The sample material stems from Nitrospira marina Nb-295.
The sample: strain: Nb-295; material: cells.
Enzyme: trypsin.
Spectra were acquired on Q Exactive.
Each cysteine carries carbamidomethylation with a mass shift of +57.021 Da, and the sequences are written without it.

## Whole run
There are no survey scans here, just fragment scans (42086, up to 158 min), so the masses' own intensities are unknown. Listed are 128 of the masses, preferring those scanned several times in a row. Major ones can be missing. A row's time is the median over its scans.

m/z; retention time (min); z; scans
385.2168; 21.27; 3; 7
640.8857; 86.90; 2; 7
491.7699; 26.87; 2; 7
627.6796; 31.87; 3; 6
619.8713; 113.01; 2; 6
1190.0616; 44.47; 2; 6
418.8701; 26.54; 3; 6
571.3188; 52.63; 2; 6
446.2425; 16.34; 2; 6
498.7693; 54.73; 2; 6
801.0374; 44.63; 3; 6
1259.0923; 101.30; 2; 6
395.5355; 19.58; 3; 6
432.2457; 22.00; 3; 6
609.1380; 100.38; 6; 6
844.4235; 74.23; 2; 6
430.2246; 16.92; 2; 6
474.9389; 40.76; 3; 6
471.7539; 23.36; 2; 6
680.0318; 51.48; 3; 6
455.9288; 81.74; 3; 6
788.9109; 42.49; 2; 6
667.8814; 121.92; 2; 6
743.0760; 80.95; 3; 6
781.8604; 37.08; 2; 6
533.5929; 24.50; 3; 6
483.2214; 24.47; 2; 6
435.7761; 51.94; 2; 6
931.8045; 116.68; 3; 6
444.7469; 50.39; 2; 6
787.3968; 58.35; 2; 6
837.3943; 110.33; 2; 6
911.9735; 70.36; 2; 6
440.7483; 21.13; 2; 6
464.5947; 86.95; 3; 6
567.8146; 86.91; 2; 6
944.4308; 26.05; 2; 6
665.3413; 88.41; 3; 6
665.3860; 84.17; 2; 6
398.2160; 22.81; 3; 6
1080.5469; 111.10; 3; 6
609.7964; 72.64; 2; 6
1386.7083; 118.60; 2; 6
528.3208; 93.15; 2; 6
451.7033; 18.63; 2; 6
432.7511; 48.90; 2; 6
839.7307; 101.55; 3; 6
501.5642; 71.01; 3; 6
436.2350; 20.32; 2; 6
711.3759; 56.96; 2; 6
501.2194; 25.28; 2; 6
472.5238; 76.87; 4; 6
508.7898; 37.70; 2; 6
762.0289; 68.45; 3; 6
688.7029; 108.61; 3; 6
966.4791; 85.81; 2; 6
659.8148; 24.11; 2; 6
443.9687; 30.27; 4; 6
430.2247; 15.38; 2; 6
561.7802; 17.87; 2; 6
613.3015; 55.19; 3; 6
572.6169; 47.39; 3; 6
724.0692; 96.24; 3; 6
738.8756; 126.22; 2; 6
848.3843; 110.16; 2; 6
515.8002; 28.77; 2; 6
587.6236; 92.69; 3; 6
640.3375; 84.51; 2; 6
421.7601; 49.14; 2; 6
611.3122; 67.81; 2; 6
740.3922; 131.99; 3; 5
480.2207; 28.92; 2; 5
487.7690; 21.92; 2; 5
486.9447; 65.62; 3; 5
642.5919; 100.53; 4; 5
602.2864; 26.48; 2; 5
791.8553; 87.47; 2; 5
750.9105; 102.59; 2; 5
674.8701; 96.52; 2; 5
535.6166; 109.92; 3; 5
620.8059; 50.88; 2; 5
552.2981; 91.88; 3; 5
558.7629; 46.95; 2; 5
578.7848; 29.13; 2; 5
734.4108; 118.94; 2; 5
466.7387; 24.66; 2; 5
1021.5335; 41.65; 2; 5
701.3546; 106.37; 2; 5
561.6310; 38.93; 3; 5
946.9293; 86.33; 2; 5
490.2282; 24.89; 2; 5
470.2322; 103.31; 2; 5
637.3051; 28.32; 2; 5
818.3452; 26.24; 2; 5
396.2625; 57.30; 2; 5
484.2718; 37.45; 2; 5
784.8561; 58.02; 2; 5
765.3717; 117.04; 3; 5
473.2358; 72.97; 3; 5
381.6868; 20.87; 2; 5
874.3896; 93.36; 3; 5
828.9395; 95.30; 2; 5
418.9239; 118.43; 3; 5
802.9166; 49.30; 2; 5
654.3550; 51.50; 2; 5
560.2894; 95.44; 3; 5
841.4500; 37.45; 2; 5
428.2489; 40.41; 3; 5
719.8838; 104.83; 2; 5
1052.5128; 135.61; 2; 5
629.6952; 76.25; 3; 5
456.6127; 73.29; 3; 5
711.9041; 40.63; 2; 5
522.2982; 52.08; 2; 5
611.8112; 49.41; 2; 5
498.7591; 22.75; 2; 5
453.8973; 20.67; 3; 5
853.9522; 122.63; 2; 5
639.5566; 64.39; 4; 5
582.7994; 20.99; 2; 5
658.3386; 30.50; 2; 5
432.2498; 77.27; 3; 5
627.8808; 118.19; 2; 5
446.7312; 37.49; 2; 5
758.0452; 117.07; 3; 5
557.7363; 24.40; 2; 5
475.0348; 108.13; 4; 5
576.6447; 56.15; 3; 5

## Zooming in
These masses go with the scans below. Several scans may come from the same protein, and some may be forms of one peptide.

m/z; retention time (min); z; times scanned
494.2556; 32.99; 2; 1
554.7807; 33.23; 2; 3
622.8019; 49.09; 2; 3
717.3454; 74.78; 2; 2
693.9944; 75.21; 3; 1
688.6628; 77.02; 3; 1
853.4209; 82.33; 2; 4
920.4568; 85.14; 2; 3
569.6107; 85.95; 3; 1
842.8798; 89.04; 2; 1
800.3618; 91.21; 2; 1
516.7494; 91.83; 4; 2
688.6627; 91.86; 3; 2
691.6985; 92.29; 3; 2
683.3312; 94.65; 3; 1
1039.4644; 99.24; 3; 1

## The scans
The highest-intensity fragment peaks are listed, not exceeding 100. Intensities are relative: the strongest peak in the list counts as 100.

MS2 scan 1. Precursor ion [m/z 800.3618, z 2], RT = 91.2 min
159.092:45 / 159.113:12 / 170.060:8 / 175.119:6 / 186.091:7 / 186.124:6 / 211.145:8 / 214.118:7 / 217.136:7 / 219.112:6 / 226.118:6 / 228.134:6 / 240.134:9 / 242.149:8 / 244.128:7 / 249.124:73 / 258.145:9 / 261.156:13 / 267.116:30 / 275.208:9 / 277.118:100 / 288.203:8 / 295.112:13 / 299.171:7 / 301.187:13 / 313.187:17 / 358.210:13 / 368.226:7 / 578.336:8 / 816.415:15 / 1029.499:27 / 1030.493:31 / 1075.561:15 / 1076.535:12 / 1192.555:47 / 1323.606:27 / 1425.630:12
Best candidate: FEMYNDTVLGFNK plus a sodium ion in place of a proton (+21.982 Da), site not determined
Match probability: 40%
Could also be: other (prob. 60%)
From: Nitrite oxidoreductase beta subunit (nxrB, U6BKS5, Nitrospira marina), if the peptide is right
Fragment matches: 277.118 [b2], 249.124 [a2], 1192.555 [y10], 1030.493 [y9 M+1], 267.116 [MY-CO internal], 1323.606 [y11], 1029.499 [y9], 295.112 [MY internal], 261.156 [y2], 578.336 [y5], 244.128 [y2-NH3]

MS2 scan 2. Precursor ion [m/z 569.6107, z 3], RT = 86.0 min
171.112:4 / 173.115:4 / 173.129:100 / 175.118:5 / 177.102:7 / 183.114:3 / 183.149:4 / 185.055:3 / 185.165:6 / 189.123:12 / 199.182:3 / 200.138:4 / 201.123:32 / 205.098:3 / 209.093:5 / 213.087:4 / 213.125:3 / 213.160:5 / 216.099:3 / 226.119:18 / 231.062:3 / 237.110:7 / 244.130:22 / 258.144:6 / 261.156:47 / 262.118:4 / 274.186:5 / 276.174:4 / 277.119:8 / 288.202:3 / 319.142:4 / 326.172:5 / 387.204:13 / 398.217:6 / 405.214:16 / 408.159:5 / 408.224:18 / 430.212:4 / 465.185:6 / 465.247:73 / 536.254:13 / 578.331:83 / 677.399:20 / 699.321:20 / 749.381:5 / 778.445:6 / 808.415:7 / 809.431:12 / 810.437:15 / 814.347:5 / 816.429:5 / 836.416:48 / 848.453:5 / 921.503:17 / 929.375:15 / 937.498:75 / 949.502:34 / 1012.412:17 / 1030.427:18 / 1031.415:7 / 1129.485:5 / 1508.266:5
Best candidate: KFEMYN[+0.9840]DTVLGFNK
Match probability: 99%
From: Nitrite oxidoreductase beta subunit (nxrB, U6BKS5, Nitrospira marina)
Fragment matches: 173.129 [TV-CO internal], 578.331 [y5], 465.247 [y4], 261.156 [y2], 201.123 [TV internal], 244.130 [y2-NH3], 699.321 [b5], 677.399 [y6], 1030.427 [b8], 408.224 [y3], 1012.412 [b8-H2O], 405.214 [b3], 929.375 [b7], 536.254 [b4], 387.204 [b3-H2O], 277.119 [FE internal], 177.102 [GF-CO internal], 778.445 [y7], 185.165 [VL-CO internal], 465.185 [b7^2], 1129.485 [b9], 814.347 [b6], 408.159 [FEM internal], 213.160 [VL internal], 319.142 [GFN internal], 276.174 [b2], 262.118 [FN internal], 171.112 [LG internal], 205.098 [GF internal], 183.114 [TV-H2O internal], 231.062 [N[+0.9840]D internal]

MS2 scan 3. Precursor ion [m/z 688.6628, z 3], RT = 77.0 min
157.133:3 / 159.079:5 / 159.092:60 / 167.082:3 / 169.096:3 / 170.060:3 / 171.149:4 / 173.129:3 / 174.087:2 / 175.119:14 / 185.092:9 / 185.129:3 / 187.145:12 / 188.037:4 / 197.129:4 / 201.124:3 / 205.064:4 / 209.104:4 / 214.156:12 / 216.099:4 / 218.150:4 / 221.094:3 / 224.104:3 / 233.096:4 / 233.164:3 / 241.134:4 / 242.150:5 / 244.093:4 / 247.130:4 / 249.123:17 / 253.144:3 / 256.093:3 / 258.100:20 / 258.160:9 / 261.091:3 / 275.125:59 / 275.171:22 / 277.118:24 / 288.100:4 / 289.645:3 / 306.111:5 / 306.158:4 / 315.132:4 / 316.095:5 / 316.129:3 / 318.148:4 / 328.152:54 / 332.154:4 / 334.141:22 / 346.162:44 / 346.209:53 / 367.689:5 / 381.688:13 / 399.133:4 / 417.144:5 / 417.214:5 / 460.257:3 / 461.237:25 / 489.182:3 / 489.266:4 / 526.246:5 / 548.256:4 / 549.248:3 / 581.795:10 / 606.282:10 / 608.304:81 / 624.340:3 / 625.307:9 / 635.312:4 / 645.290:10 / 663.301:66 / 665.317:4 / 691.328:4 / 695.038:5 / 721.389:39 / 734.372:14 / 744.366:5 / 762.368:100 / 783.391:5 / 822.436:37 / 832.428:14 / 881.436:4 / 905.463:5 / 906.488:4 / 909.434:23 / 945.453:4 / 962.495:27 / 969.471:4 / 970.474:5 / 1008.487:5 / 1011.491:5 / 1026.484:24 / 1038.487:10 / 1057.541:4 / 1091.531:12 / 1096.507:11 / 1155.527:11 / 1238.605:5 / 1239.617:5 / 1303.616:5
Best candidate: HHAPYGVFEGM[+15.9949]TIFDAGAK
Match probability: 99%
From: Nitrite oxidoreductase beta subunit (nxrB, U6BKS5, Nitrospira marina)
Fragment matches: 762.368 [b7], 608.304 [y6], 663.301 [b6], 275.125 [b2], 328.152 [b3-H2O], 346.209 [y4], 346.162 [b3], 721.389 [y7], 822.436 [y8], 962.495 [y10-CH4SO], 461.237 [y5], 1026.484 [y10], 277.118 [FE internal], 909.434 [b8], 334.141 [FEG internal], 275.171 [y3], 249.123 [FE-CO internal], 734.372 [a7], 381.688 [b7^2], 1091.531 [y11-CH4SO], 1155.527 [y11], 1038.487 [b9], 645.290 [b6-H2O], 606.282 [b5], 1008.487 [y10-H2O], 1239.617 [y12-CH4SO M+1], 1238.605 [y12-CH4SO], 306.111 [GM[+15.9949]T internal], 417.214 [PYGV internal], 332.154 [b6^2], 306.158 [HAP internal], 205.064 [GM[+15.9949] internal], 244.093 [DAG internal], 209.104 [HA internal], 548.256 [b10^2], 969.471 [y9], 288.100 [GM[+15.9949]T-H2O internal], 881.436 [a8], 247.130 [a2], 315.132 [DAGA internal], 218.150 [y2], 201.124 [y2-NH3], 221.094 [YG internal], 316.129 [FEG-H2O internal], 169.096 [AP internal]

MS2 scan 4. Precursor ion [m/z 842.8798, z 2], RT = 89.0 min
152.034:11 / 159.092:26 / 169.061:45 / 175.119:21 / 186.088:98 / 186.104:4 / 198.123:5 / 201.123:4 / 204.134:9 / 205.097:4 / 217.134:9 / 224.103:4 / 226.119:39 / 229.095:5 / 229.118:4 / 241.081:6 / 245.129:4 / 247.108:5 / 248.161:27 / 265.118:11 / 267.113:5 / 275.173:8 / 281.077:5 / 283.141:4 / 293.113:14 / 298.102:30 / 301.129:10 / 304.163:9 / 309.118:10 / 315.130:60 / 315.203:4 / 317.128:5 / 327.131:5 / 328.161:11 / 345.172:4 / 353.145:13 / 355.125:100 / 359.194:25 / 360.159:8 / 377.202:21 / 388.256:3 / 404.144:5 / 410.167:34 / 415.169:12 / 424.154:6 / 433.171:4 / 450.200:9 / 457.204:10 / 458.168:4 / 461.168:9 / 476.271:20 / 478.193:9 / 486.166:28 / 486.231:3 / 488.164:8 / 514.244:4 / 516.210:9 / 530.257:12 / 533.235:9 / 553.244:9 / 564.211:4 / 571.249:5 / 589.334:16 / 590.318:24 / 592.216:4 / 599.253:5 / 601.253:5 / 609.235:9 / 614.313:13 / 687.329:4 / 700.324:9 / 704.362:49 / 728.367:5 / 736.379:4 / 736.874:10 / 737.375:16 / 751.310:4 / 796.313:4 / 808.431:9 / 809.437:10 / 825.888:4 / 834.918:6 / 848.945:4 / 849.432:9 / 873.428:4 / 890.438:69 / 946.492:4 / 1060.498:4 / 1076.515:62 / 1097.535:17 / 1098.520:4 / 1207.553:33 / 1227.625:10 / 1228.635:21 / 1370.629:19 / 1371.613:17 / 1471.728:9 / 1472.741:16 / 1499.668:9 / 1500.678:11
Best candidate: GQEYMWWNNVETK
Match probability: 99%
From: Nitrite oxidoreductase beta subunit (nxrB, U6BKS5, Nitrospira marina)
Fragment matches: 186.088 [b2], 890.438 [y7], 1076.515 [y8], 315.130 [b3], 704.362 [y6], 169.061 [b2-NH3], 1207.553 [y9], 298.102 [b3-NH3], 248.161 [y2], 159.092 [imm W], 359.194 [y3-H2O], 590.318 [y5], 377.202 [y3], 476.271 [y4], 1370.629 [y10], 293.113 [EY internal], 328.161 [NNV internal], 265.118 [EY-CO internal], 1500.678 [y11 M+1], 457.204 [NNVE internal], 301.129 [WN internal], 478.193 [b4], 461.168 [b4-NH3], 609.235 [b5], 1499.668 [y11], 450.200 [a4], 424.154 [EYM internal], 229.095 [NN internal], 601.253 [WWNN internal], 229.118 [VE internal], 687.329 [y6-NH3], 201.123 [VE-CO internal], 592.216 [b5-NH3], 514.244 [WNNV internal]

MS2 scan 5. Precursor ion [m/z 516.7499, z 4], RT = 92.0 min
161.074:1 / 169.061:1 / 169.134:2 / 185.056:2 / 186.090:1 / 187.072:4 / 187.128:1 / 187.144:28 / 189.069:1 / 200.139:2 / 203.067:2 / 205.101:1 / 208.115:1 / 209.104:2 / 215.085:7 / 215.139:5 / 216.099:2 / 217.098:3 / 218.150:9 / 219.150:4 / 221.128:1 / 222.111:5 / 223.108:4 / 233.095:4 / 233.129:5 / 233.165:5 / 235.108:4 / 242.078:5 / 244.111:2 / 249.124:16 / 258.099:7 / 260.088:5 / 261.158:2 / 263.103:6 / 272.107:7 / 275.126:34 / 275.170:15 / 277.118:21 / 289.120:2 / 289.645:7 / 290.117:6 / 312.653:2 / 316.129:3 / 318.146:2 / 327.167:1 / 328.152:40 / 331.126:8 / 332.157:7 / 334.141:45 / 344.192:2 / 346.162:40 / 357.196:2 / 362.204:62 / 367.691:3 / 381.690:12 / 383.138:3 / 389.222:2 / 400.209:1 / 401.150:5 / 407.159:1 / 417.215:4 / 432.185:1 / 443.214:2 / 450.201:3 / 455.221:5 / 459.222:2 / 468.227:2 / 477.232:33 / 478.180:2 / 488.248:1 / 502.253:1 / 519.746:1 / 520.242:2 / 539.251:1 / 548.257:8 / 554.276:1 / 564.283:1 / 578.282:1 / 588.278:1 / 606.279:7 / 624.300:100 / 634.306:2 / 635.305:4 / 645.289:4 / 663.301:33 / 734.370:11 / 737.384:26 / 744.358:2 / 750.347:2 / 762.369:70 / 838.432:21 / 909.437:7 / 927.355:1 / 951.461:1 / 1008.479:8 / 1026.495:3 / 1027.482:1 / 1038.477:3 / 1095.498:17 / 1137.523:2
Best candidate: HHAPYGVFEGMTIFDSGAK
Match probability: 99%
From: a variant or close relative of Nitrite oxidoreductase beta subunit (nxrB, U6BKS5, Nitrospira marina)
Fragment matches: 624.300 [y6], 762.369 [b7], 362.204 [y4], 334.141 [FEG internal], 346.162 [b3], 328.152 [b3-H2O], 275.126 [b2], 477.232 [y5], 663.301 [b6], 187.144 [TI-CO internal], 737.384 [y7], 277.118 [FE internal], 838.432 [y8], 1095.498 [b10], 249.124 [FE-CO internal], 275.170 [y3], 381.690 [b7^2], 734.370 [a7], 218.150 [y2], 1008.479 [y10-H2O], 548.257 [b10^2], 331.126 [DSGA internal], 909.437 [b8], 272.107 [GMT-H2O internal], 332.157 [b6^2], 606.279 [b5], 215.085 [MT-H2O internal], 290.117 [GMT internal], 263.103 [FD internal], 455.221 [b8^2], 242.078 [DSG-H2O internal], 215.139 [TI internal], 233.165 [IF-CO internal], 222.111 [b4^2], 260.088 [DSG internal], 635.305 [a6], 233.095 [MT internal], 187.072 [EG internal], 235.108 [FD-CO internal], 645.289 [b6-H2O], 417.215 [PYGV internal], 1026.495 [y10], 316.129 [FEG-H2O internal], 1038.477 [b9], 744.358 [b7-H2O], 318.146 [PYG internal], 216.099 [SGA internal], 443.214 [b4], 459.222 [y5-H2O], 344.192 [y4-H2O], 1137.523 [y11-H2O], 200.139 [y2-H2O], 209.104 [HA internal], 261.158 [IF internal], 185.056 [DS-H2O internal], 203.067 [DS internal], 312.653 [y6^2], 407.159 [FDSG internal], 564.283 [PYGVF internal], 519.746 [b9^2], 205.101 [MT-CO internal], 951.461 [y9-H2O], 189.069 [GM internal], 161.074 [GM-CO internal], 169.061 [EG-H2O internal], 539.251 [b10-H2O^2], 578.282 [a5]

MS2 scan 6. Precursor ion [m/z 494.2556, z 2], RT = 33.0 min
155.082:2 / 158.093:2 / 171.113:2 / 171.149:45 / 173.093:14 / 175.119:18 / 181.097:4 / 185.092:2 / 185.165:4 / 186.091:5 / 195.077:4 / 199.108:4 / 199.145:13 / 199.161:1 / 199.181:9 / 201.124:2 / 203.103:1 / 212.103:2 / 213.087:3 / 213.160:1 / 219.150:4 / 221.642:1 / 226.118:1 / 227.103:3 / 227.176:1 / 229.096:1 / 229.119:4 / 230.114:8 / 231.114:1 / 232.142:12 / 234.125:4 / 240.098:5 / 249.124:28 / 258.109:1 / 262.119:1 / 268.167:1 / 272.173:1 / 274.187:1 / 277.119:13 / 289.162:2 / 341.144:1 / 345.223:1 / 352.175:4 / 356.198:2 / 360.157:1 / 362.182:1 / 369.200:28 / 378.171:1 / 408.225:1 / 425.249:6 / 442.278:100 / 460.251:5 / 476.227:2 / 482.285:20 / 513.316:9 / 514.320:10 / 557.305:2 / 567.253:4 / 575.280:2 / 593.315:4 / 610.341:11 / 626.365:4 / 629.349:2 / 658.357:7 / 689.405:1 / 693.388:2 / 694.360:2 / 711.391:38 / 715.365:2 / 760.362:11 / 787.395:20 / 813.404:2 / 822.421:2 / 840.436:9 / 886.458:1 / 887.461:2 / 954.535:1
Best candidate: FETQIHGR
Match probability: 99%
From: Nitrite oxidoreductase beta subunit (nxrB, U6BKS5, Nitrospira marina)
Fragment matches: 711.391 [y6], 249.124 [a2], 369.200 [y3], 482.285 [y4], 175.119 [y1], 277.119 [b2], 232.142 [y2], 610.341 [y5], 840.436 [y7], 352.175 [y3-NH3], 593.315 [y5-NH3], 158.093 [y1-NH3], 822.421 [y7-H2O], 694.360 [y6-NH3], 356.198 [y6^2], 693.388 [y6-H2O], 360.157 [b3-H2O], 378.171 [b3]

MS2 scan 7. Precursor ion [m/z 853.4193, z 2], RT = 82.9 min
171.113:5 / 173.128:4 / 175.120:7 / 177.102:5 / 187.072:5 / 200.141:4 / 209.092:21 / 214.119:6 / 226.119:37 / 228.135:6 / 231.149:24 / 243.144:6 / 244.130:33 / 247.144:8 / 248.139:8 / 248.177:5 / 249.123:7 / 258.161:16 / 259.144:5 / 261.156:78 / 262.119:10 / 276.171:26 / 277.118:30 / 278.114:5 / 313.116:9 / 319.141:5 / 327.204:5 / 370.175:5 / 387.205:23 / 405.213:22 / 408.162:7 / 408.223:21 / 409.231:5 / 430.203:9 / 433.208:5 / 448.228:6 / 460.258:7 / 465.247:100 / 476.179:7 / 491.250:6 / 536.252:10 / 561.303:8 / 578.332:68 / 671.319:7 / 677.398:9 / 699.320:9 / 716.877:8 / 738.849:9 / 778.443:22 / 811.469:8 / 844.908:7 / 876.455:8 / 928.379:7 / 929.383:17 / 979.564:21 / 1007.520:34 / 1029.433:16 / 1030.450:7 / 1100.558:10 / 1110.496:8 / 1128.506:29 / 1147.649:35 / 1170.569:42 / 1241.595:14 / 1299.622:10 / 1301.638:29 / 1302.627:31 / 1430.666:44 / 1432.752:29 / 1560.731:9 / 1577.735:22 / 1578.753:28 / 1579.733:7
Relative to scan 2, this peptide measures about 0.99 Da lighter. Shared peaks include scan 2's b4, b5, y2, y3, y4, y5, y6 and y7. Shifted by that mass: scan 2's b7 to 928.379, b8 to 1029.433, b9 to 1128.506.
Best candidate: KFEMYNDTVLGFNK
Match probability: 99%
From: Nitrite oxidoreductase beta subunit (nxrB, U6BKS5, Nitrospira marina)
Fragment matches: 465.247 [y4], 261.156 [y2], 578.332 [y5], 1430.666 [y12], 1170.569 [y10], 1007.520 [y9], 244.130 [y2-NH3], 277.118 [FE internal], 1128.506 [b9], 1301.638 [y11], 276.171 [b2], 387.205 [b3-H2O], 1577.735 [y13], 405.213 [b3], 778.443 [y7], 408.223 [y3], 258.161 [b2-H2O], 1029.433 [b8], 1241.595 [b10], 262.119 [FN internal], 536.252 [b4], 699.320 [b5], 677.398 [y6], 1560.731 [y13-NH3], 561.303 [y5-NH3], 876.455 [y8-NH3], 1110.496 [b9-H2O], 671.319 [a5], 928.379 [b7], 249.123 [FE-CO internal], 844.908 [parent-NH3^2], 448.228 [y4-NH3], 243.144 [y2-H2O], 319.141 [GFN internal], 248.177 [a2], 259.144 [b2-NH3], 171.113 [LG internal], 278.114 [YN internal]

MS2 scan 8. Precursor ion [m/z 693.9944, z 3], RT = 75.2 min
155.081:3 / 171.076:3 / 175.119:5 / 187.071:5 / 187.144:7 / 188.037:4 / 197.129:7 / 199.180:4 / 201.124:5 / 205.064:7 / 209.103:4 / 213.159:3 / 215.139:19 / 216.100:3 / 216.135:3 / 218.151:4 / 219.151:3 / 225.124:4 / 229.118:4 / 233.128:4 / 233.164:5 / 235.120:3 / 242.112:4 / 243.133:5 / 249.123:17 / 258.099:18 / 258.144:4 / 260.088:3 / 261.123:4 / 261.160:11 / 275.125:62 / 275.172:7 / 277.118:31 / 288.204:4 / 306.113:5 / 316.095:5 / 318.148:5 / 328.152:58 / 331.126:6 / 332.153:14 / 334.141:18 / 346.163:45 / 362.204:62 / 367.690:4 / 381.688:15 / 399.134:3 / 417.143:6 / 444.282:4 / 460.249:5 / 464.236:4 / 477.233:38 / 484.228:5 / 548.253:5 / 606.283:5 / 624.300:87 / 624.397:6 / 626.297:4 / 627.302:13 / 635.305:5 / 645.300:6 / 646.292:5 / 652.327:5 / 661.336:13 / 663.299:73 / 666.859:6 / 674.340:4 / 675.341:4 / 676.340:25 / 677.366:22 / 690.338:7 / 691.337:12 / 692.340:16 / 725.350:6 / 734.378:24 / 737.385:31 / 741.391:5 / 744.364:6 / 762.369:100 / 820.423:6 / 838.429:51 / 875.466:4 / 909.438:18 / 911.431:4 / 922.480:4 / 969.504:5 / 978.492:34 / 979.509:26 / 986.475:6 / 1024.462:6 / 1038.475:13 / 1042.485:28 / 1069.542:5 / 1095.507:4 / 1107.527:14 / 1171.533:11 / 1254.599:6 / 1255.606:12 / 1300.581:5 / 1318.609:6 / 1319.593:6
Relative to scan 5, the neutral mass is about 15.99 Da heavier. Shared peaks include that scan's b10^2, y2, y3, y4, y5, y6, y7 and y8. Shifted by that mass: that scan's y10 to 1042.485.
Best candidate: HHAPYGVFEGM[+15.9949]TIFDSGAK
Match probability: 99%
From: a variant or close relative of Nitrite oxidoreductase beta subunit (nxrB, U6BKS5, Nitrospira marina)
Fragment matches: 762.369 [b7], 624.300 [y6], 663.299 [b6], 275.125 [b2], 362.204 [y4], 328.152 [b3-H2O], 838.429 [y8], 346.163 [b3], 477.233 [y5], 978.492 [y10-CH4SO], 737.385 [y7], 277.118 [FE internal], 1042.485 [y10], 734.378 [a7], 215.139 [TI internal], 334.141 [FEG internal], 909.438 [b8], 249.123 [FE-CO internal], 381.688 [b7^2], 1107.527 [y11-CH4SO], 332.153 [b6^2], 1038.475 [b9], 1171.533 [y11], 261.160 [IF internal], 205.064 [GM[+15.9949] internal], 187.144 [TI-CO internal], 197.129 [TI-H2O internal], 275.172 [y3], 1254.599 [y12-CH4SO], 744.364 [b7-H2O], 1318.609 [y12], 820.423 [y8-H2O], 331.126 [DSGA internal], 606.283 [b5], 484.228 [y9-H2O^2], 306.113 [GM[+15.9949]T internal], 548.253 [b10^2], 635.305 [a6], 187.071 [EG internal], 201.124 [y2-NH3], 233.164 [IF-CO internal], 1300.581 [y12-H2O], 1095.507 [b10], 261.123 [PY internal], 258.144 [y3-NH3], 233.128 [PY-CO internal], 218.151 [y2], 209.103 [HA internal], 216.100 [SGA internal], 260.088 [DSG internal]

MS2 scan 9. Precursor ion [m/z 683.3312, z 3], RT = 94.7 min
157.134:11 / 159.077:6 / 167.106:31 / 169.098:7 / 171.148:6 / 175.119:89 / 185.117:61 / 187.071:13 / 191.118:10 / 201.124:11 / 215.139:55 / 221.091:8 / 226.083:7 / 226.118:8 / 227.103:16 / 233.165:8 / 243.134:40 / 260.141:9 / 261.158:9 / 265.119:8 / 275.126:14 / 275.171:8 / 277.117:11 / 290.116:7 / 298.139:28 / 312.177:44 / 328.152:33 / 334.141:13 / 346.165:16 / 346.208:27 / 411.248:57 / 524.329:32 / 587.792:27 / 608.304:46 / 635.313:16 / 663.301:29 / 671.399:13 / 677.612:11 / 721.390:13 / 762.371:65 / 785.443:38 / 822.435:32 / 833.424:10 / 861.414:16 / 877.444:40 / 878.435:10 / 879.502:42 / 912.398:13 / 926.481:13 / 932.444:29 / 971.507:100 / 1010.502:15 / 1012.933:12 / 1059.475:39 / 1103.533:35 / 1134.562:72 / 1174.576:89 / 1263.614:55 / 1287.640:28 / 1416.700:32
Relative to scan 3, this peptide measures about 15.99 Da lighter. Shared peaks include scan 3's b3, b6, b7, y3, y4, y6, y7 and y8. Moved by the same mass: that scan's y10 to 1010.502.
Best candidate: HHAPYGVFEGMTIFDAGAK
Match probability: 99%
From: Nitrite oxidoreductase beta subunit (nxrB, U6BKS5, Nitrospira marina)
Fragment matches: 762.371 [b7], 608.304 [y6], 328.152 [b3-H2O], 822.435 [y8], 663.301 [b6], 346.208 [y4], 346.165 [b3], 1010.502 [y10], 275.126 [b2], 721.390 [y7], 201.124 [y2-NH3], 878.435 [y17-H2O^2], 275.171 [y3]

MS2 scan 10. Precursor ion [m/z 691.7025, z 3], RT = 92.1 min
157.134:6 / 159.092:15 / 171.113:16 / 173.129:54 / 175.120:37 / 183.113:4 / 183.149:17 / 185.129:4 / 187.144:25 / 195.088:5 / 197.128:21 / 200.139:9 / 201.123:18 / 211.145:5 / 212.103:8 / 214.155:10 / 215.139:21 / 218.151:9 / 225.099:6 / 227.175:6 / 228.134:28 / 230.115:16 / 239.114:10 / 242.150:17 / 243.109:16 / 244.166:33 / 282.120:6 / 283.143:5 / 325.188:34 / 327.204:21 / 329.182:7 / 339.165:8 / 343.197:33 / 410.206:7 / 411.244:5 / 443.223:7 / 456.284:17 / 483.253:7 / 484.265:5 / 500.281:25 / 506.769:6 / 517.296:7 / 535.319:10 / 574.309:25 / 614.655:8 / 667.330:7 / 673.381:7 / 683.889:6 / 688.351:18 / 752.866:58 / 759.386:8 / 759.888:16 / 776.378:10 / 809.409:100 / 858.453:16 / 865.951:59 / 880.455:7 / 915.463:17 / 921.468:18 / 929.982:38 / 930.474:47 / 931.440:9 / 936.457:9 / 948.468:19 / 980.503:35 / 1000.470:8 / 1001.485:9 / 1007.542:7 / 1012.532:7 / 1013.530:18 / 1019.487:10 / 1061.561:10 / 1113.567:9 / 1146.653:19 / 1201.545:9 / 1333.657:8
Best candidate: ITQLIEQVNPGGQVWNVR with a sodium ion in place of a proton (+21.982 Da); the site is not settled
Match probability: 90%
From: Nitrite oxidoreductase beta subunit (nxrB, U6BKS5, Nitrospira marina)
Fragment matches: 809.409 [y14^2], 865.951 [y15^2], 752.866 [y13^2], 929.982 [y16^2], 175.120 [y1], 980.503 [y17^2], 325.188 [b3-H2O], 343.197 [b3], 228.134 [QV internal], 187.144 [a2], 574.309 [y4], 215.139 [b2], 197.128 [b2-H2O], 921.468 [y16-NH3^2], 456.284 [b4], 242.150 [QL internal], 230.115 [TQ internal], 243.109 [GGQ internal], 858.453 [y7], 159.092 [imm W], 214.155 [QL-CO internal], 1061.561 [b9], 200.139 [QV-CO internal], 212.103 [NP internal], 1012.532 [y9], 673.381 [y5], 506.769 [y9^2], 227.175 [LI internal]

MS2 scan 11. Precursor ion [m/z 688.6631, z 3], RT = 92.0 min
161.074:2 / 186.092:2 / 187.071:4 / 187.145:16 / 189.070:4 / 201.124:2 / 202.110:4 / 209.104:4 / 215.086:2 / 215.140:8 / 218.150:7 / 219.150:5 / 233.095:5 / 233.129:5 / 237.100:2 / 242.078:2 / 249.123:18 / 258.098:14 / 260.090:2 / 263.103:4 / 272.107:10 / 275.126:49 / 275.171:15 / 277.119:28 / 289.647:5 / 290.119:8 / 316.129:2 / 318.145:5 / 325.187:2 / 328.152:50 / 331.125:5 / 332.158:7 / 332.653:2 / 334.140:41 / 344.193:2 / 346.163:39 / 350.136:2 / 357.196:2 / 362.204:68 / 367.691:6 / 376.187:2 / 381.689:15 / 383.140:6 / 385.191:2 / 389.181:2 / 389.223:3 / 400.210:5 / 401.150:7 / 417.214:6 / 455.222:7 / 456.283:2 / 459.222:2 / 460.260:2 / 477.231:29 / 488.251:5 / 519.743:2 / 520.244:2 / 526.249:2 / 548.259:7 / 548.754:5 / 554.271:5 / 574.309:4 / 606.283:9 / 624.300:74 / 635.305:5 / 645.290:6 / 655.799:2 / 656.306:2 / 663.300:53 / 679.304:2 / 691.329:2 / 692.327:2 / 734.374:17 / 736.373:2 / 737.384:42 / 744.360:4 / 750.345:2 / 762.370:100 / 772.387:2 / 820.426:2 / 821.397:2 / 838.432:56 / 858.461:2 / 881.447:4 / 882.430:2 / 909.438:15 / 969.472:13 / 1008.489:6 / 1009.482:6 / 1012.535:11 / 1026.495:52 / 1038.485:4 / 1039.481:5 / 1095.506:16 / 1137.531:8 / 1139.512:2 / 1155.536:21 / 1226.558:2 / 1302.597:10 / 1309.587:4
Same neutral mass as scan 5, at another charge and at about the same time. The peaks in common include scan 5's y2, y3, y4, y5, y6, y7, y8 and y10.
Best candidate: HHAPYGVFEGMTIFDSGAK
Match probability: 99%
From: a variant or close relative of Nitrite oxidoreductase beta subunit (nxrB, U6BKS5, Nitrospira marina)
Fragment matches: 762.370 [b7], 624.300 [y6], 362.204 [y4], 838.432 [y8], 663.300 [b6], 1026.495 [y10], 328.152 [b3-H2O], 275.126 [b2], 737.384 [y7], 334.140 [FEG internal], 346.163 [b3], 477.231 [y5], 277.119 [FE internal], 1155.536 [y11], 249.123 [FE-CO internal], 734.374 [a7], 1095.506 [b10], 187.145 [TI-CO internal], 275.171 [y3], 381.689 [b7^2], 909.438 [b8], 969.472 [y9], 1302.597 [y12], 272.107 [GMT-H2O internal], 606.283 [b5], 1137.531 [y11-H2O], 290.119 [GMT internal], 215.140 [TI internal], 218.150 [y2], 548.259 [b10^2], 332.158 [b6^2], 455.222 [b8^2], 645.290 [b6-H2O], 417.214 [PYGV internal], 1008.489 [y10-H2O], 331.125 [DSGA internal], 635.305 [a6], 233.095 [MT internal], 318.145 [PYG internal], 1039.481 [b9 M+1], 881.447 [a8], 744.360 [b7-H2O], 1309.587 [b12-H2O], 187.071 [EG internal], 189.070 [GM internal], 1038.485 [b9], 209.104 [HA internal], 263.103 [FD internal], 260.090 [DSG internal], 350.136 [FDS internal], 215.086 [MT-H2O internal], 820.426 [y8-H2O], 389.181 [APYG internal], 520.244 [b9^2 M+1], 344.193 [y4-H2O], 821.397 [y8-NH3], 201.124 [y2-NH3], 161.074 [GM-CO internal], 242.078 [DSG-H2O internal], 519.743 [b9^2], 459.222 [y5-H2O], 316.129 [FEG-H2O internal], 376.187 [VFE internal]

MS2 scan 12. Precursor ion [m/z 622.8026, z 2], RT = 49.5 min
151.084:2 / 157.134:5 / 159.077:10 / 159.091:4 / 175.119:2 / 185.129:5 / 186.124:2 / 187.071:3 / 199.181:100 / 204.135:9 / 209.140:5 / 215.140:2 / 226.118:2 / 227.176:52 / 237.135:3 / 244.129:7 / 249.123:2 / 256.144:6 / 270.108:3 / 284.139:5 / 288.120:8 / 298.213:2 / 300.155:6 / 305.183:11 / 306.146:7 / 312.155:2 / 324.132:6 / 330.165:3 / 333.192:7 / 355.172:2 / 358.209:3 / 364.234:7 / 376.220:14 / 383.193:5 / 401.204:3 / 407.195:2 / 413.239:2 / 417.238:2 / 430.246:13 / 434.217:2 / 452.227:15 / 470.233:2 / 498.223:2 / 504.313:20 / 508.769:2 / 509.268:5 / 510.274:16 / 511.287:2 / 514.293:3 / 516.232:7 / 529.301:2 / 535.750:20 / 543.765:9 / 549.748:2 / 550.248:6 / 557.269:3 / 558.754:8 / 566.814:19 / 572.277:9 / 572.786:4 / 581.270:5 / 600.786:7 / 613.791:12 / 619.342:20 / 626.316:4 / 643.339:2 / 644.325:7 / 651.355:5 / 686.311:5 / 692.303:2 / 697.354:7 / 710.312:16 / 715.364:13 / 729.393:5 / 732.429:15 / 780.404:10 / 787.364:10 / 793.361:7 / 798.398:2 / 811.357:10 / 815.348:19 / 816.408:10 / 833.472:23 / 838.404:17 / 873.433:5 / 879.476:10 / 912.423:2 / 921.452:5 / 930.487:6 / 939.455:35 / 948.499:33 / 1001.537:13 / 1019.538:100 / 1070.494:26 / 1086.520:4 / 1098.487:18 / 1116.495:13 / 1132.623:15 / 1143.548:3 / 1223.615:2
Best candidate: TGFTKEEPWK and a sodium ion in place of a proton (+21.982 Da), position not fixed by the fragments
Match probability: 90%
From: Nitrite oxidoreductase beta subunit (nxrB, U6BKS5, Nitrospira marina)
Fragment matches: 939.455 [y7], 1070.494 [a9], 815.348 [b7], 1098.487 [b9], 838.404 [y6], 710.312 [y5], 430.246 [y3], 613.791 [parent-H2O^2], 159.077 [b2], 787.364 [a7], 572.277 [y9^2], 543.765 [y8^2], 306.146 [b3], 333.192 [y2], 921.452 [y7-H2O], 581.270 [y4], 1086.520 [y8], 159.091 [imm W], 1143.548 [y9], 407.195 [b4], 549.748 [b9^2], 470.233 [y7^2], 692.303 [y5-H2O]

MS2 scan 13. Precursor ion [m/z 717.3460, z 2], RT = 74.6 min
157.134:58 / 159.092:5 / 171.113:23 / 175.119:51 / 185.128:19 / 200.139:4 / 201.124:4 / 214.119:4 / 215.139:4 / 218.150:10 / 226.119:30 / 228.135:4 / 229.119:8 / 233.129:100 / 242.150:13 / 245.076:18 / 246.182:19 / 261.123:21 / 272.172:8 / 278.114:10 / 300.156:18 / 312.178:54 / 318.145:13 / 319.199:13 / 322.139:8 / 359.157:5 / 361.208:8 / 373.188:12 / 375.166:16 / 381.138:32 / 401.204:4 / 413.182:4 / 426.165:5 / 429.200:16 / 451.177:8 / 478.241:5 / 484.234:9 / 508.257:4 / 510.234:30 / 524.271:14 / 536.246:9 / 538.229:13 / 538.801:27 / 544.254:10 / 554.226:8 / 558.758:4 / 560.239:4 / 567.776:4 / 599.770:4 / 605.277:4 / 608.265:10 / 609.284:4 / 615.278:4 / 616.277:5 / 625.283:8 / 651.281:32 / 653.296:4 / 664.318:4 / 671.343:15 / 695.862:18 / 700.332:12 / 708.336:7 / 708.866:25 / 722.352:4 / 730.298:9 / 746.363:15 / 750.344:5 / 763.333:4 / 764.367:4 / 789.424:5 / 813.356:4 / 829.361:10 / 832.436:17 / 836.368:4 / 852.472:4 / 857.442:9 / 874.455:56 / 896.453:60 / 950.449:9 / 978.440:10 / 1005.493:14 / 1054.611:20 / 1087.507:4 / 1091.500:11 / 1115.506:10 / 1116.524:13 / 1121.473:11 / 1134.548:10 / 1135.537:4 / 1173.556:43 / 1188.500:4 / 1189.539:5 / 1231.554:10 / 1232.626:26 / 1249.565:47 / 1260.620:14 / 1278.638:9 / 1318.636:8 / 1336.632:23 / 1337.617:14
Best candidate: PYGGYPQFYDVK
Match probability: 99%
From: Nitrite oxidoreductase beta subunit (nxrB, U6BKS5, Nitrospira marina)
Fragment matches: 233.129 [a2], 896.453 [y7], 1173.556 [y10], 651.281 [PQFYD internal], 510.234 [a5], 1336.632 [y11], 261.123 [b2], 246.182 [y2], 375.166 [b4], 671.343 [y5], 524.271 [y4], 318.145 [b3], 1116.524 [y9], 538.229 [b5], 373.188 [PQF internal], 278.114 [YGG internal], 554.226 [QFYD internal], 361.208 [y3], 708.336 [parent-H2O^2], 426.165 [FYD internal], 750.344 [PQFYDV internal], 1188.500 [b10], 763.333 [b7]

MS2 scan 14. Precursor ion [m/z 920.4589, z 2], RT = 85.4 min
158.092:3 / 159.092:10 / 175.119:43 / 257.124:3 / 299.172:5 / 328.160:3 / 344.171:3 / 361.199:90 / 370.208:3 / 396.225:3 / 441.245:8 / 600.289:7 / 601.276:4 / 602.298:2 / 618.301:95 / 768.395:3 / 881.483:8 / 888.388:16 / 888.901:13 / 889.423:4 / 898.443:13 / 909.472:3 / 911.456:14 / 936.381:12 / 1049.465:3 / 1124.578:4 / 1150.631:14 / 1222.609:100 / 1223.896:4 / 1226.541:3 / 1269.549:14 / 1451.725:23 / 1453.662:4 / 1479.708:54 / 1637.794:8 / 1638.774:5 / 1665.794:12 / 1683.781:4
Best candidate: IGQAAIGYIPTDQEWR and a sodium ion in place of a proton (+21.982 Da), position not fixed by the fragments
Match probability: 40%
Could also be: other (prob. 60%)
From: Nitrite oxidoreductase beta subunit (nxrB, U6BKS5, Nitrospira marina), if the peptide is right
Fragment matches: 1222.609 [b12], 618.301 [y4], 361.199 [y2], 1479.708 [b14], 175.119 [y1], 1451.725 [a14], 911.456 [parent-H2O^2], 1269.549 [y10-NH3], 1665.794 [b15], 936.381 [y7-NH3], 159.092 [imm W], 1637.794 [a15], 441.245 [b5], 600.289 [y4-H2O], 299.172 [b3], 1453.662 [y12-NH3], 601.276 [y4-NH3], 1049.465 [y8-NH3], 257.124 [GQA internal], 344.171 [y2-NH3], 370.208 [b4], 158.092 [y1-NH3], 328.160 [GQAA internal]

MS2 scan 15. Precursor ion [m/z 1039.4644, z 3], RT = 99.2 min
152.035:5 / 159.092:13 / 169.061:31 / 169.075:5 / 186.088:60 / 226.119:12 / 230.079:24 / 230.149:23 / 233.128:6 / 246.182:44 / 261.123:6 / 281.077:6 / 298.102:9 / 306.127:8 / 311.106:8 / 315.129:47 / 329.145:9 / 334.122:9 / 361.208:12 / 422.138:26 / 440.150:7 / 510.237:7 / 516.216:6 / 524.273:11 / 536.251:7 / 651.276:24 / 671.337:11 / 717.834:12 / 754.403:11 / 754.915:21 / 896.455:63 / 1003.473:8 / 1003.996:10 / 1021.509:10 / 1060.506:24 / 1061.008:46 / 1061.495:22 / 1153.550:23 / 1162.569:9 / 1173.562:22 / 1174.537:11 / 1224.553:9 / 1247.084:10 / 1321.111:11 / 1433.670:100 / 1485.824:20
Relative to scan 13, this peptide measures about 1682.69 Da heavier. The peaks in common include scan 13's y2, y3, y4, y5, y7 and y10.
Best candidate: GQEYM[+15.9949]WWNN[+0.9840]VETKPYGGYPQFYDVK
Match probability: 65%
Could also be: GQEYM[+15.9949]WWN[+0.9840]NVETKPYGGYPQFYDVK (prob. 25%)
From: Nitrite oxidoreductase beta subunit (nxrB, U6BKS5, Nitrospira marina)
Fragment matches (best match): 1433.670 [y12], 896.455 [y7], 186.088 [b2], 315.129 [b3], 1061.008 [y18^2 M+1], 246.182 [y2], 169.061 [b2-NH3], 422.138 [EYM[+15.9949]-H2O internal], 230.079 [NN[+0.9840] internal], 651.276 [PQFYD internal], 1060.506 [y18^2], 1153.550 [y19^2], 230.149 [TK internal], 1173.562 [y10], 159.092 [imm W], 226.119 [PQ internal], 361.208 [y3], 524.273 [y4], 671.337 [y5], 298.102 [b3-NH3], 334.122 [M[+15.9949]W internal], 329.145 [NN[+0.9840]V internal], 1003.473 [y17^2], 306.127 [M[+15.9949]W-CO internal], 311.106 [YM[+15.9949] internal], 440.150 [EYM[+15.9949] internal], 536.251 [YPQF internal], 233.128 [PY-CO internal], 261.123 [PY internal]

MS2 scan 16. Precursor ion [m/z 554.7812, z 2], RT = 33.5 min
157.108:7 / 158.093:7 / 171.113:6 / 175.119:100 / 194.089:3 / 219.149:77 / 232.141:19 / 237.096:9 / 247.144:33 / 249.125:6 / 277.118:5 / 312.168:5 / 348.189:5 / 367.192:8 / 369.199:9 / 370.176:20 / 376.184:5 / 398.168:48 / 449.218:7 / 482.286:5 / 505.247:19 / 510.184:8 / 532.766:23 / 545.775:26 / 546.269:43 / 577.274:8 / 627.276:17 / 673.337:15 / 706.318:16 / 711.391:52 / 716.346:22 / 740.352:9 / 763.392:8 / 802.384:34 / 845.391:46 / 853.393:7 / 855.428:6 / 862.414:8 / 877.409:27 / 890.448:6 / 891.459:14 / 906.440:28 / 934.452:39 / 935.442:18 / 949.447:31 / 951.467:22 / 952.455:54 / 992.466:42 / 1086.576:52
Compared with scan 6, the neutral mass is about 121.05 Da heavier. The peaks in common include that scan's y1, y2, y3, y4 and y6. Moved by the same mass: scan 6's b2 to 398.168 (b3 here).
Best candidate: VFETQIHGR with a sodium ion in place of a proton (+21.982 Da) (unlocalised)
Match probability: 90%
From: Nitrite oxidoreductase beta subunit (nxrB, U6BKS5, Nitrospira marina)
Fragment matches: 175.119 [y1], 219.149 [a2], 711.391 [y6], 398.168 [b3], 845.391 [y7-NH3], 546.269 [parent-NH3^2], 992.466 [y8-NH3], 934.452 [b8], 247.144 [b2], 906.440 [a8], 877.409 [b7], 545.775 [parent-H2O^2], 370.176 [a3], 232.141 [y2], 505.247 [y8^2], 627.276 [b5], 369.199 [y3], 740.352 [b6], 862.414 [y7], 157.108 [y1-H2O], 158.093 [y1-NH3], 482.286 [y4]

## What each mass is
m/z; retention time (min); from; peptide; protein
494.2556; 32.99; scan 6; FETQIHGR; nxrB
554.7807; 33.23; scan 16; VFETQIHGR + a sodium ion in place of a proton (+21.982 Da) (site open); nxrB
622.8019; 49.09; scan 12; TGFTKEEPWK + a sodium ion in place of a proton (+21.982 Da) (site open); nxrB
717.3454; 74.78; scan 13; PYGGYPQFYDVK; nxrB
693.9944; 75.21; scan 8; HHAPYGVFEGM[+15.9949]TIFDSGAK; a variant or close relative of nxrB
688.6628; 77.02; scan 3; HHAPYGVFEGM[+15.9949]TIFDAGAK; nxrB
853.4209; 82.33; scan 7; KFEMYNDTVLGFNK; nxrB
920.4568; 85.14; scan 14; IGQAAIGYIPTDQEWR with a sodium ion in place of a proton (+21.982 Da) (unlocalised) (only a guess); nxrB, if the peptide is right
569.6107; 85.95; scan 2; KFEMYN[+0.9840]DTVLGFNK; nxrB
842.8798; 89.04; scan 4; GQEYMWWNNVETK; nxrB
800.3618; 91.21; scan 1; FEMYNDTVLGFNK with a sodium ion in place of a proton (+21.982 Da); the site is not settled (only a guess); nxrB, if the peptide is right
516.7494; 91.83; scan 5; HHAPYGVFEGMTIFDSGAK; a variant or close relative of nxrB
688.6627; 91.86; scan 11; HHAPYGVFEGMTIFDSGAK; a variant or close relative of nxrB
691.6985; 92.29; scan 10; ITQLIEQVNPGGQVWNVR with a sodium ion in place of a proton (+21.982 Da); the site is not settled; nxrB
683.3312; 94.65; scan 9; HHAPYGVFEGMTIFDAGAK; nxrB
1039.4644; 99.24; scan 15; GQEYM[+15.9949]WWNN[+0.9840]VETKPYGGYPQFYDVK (site uncertain); nxrB

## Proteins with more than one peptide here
- Scans 2, 3, 4, 5, 6, 7, 8, 9, 10, 11, 12, 13, 15 and 16: 10 peptides of Nitrite oxidoreductase beta subunit (nxrB, U6BKS5, Nitrospira marina) or of its close relatives. Scans 1 and 14 may belong here too.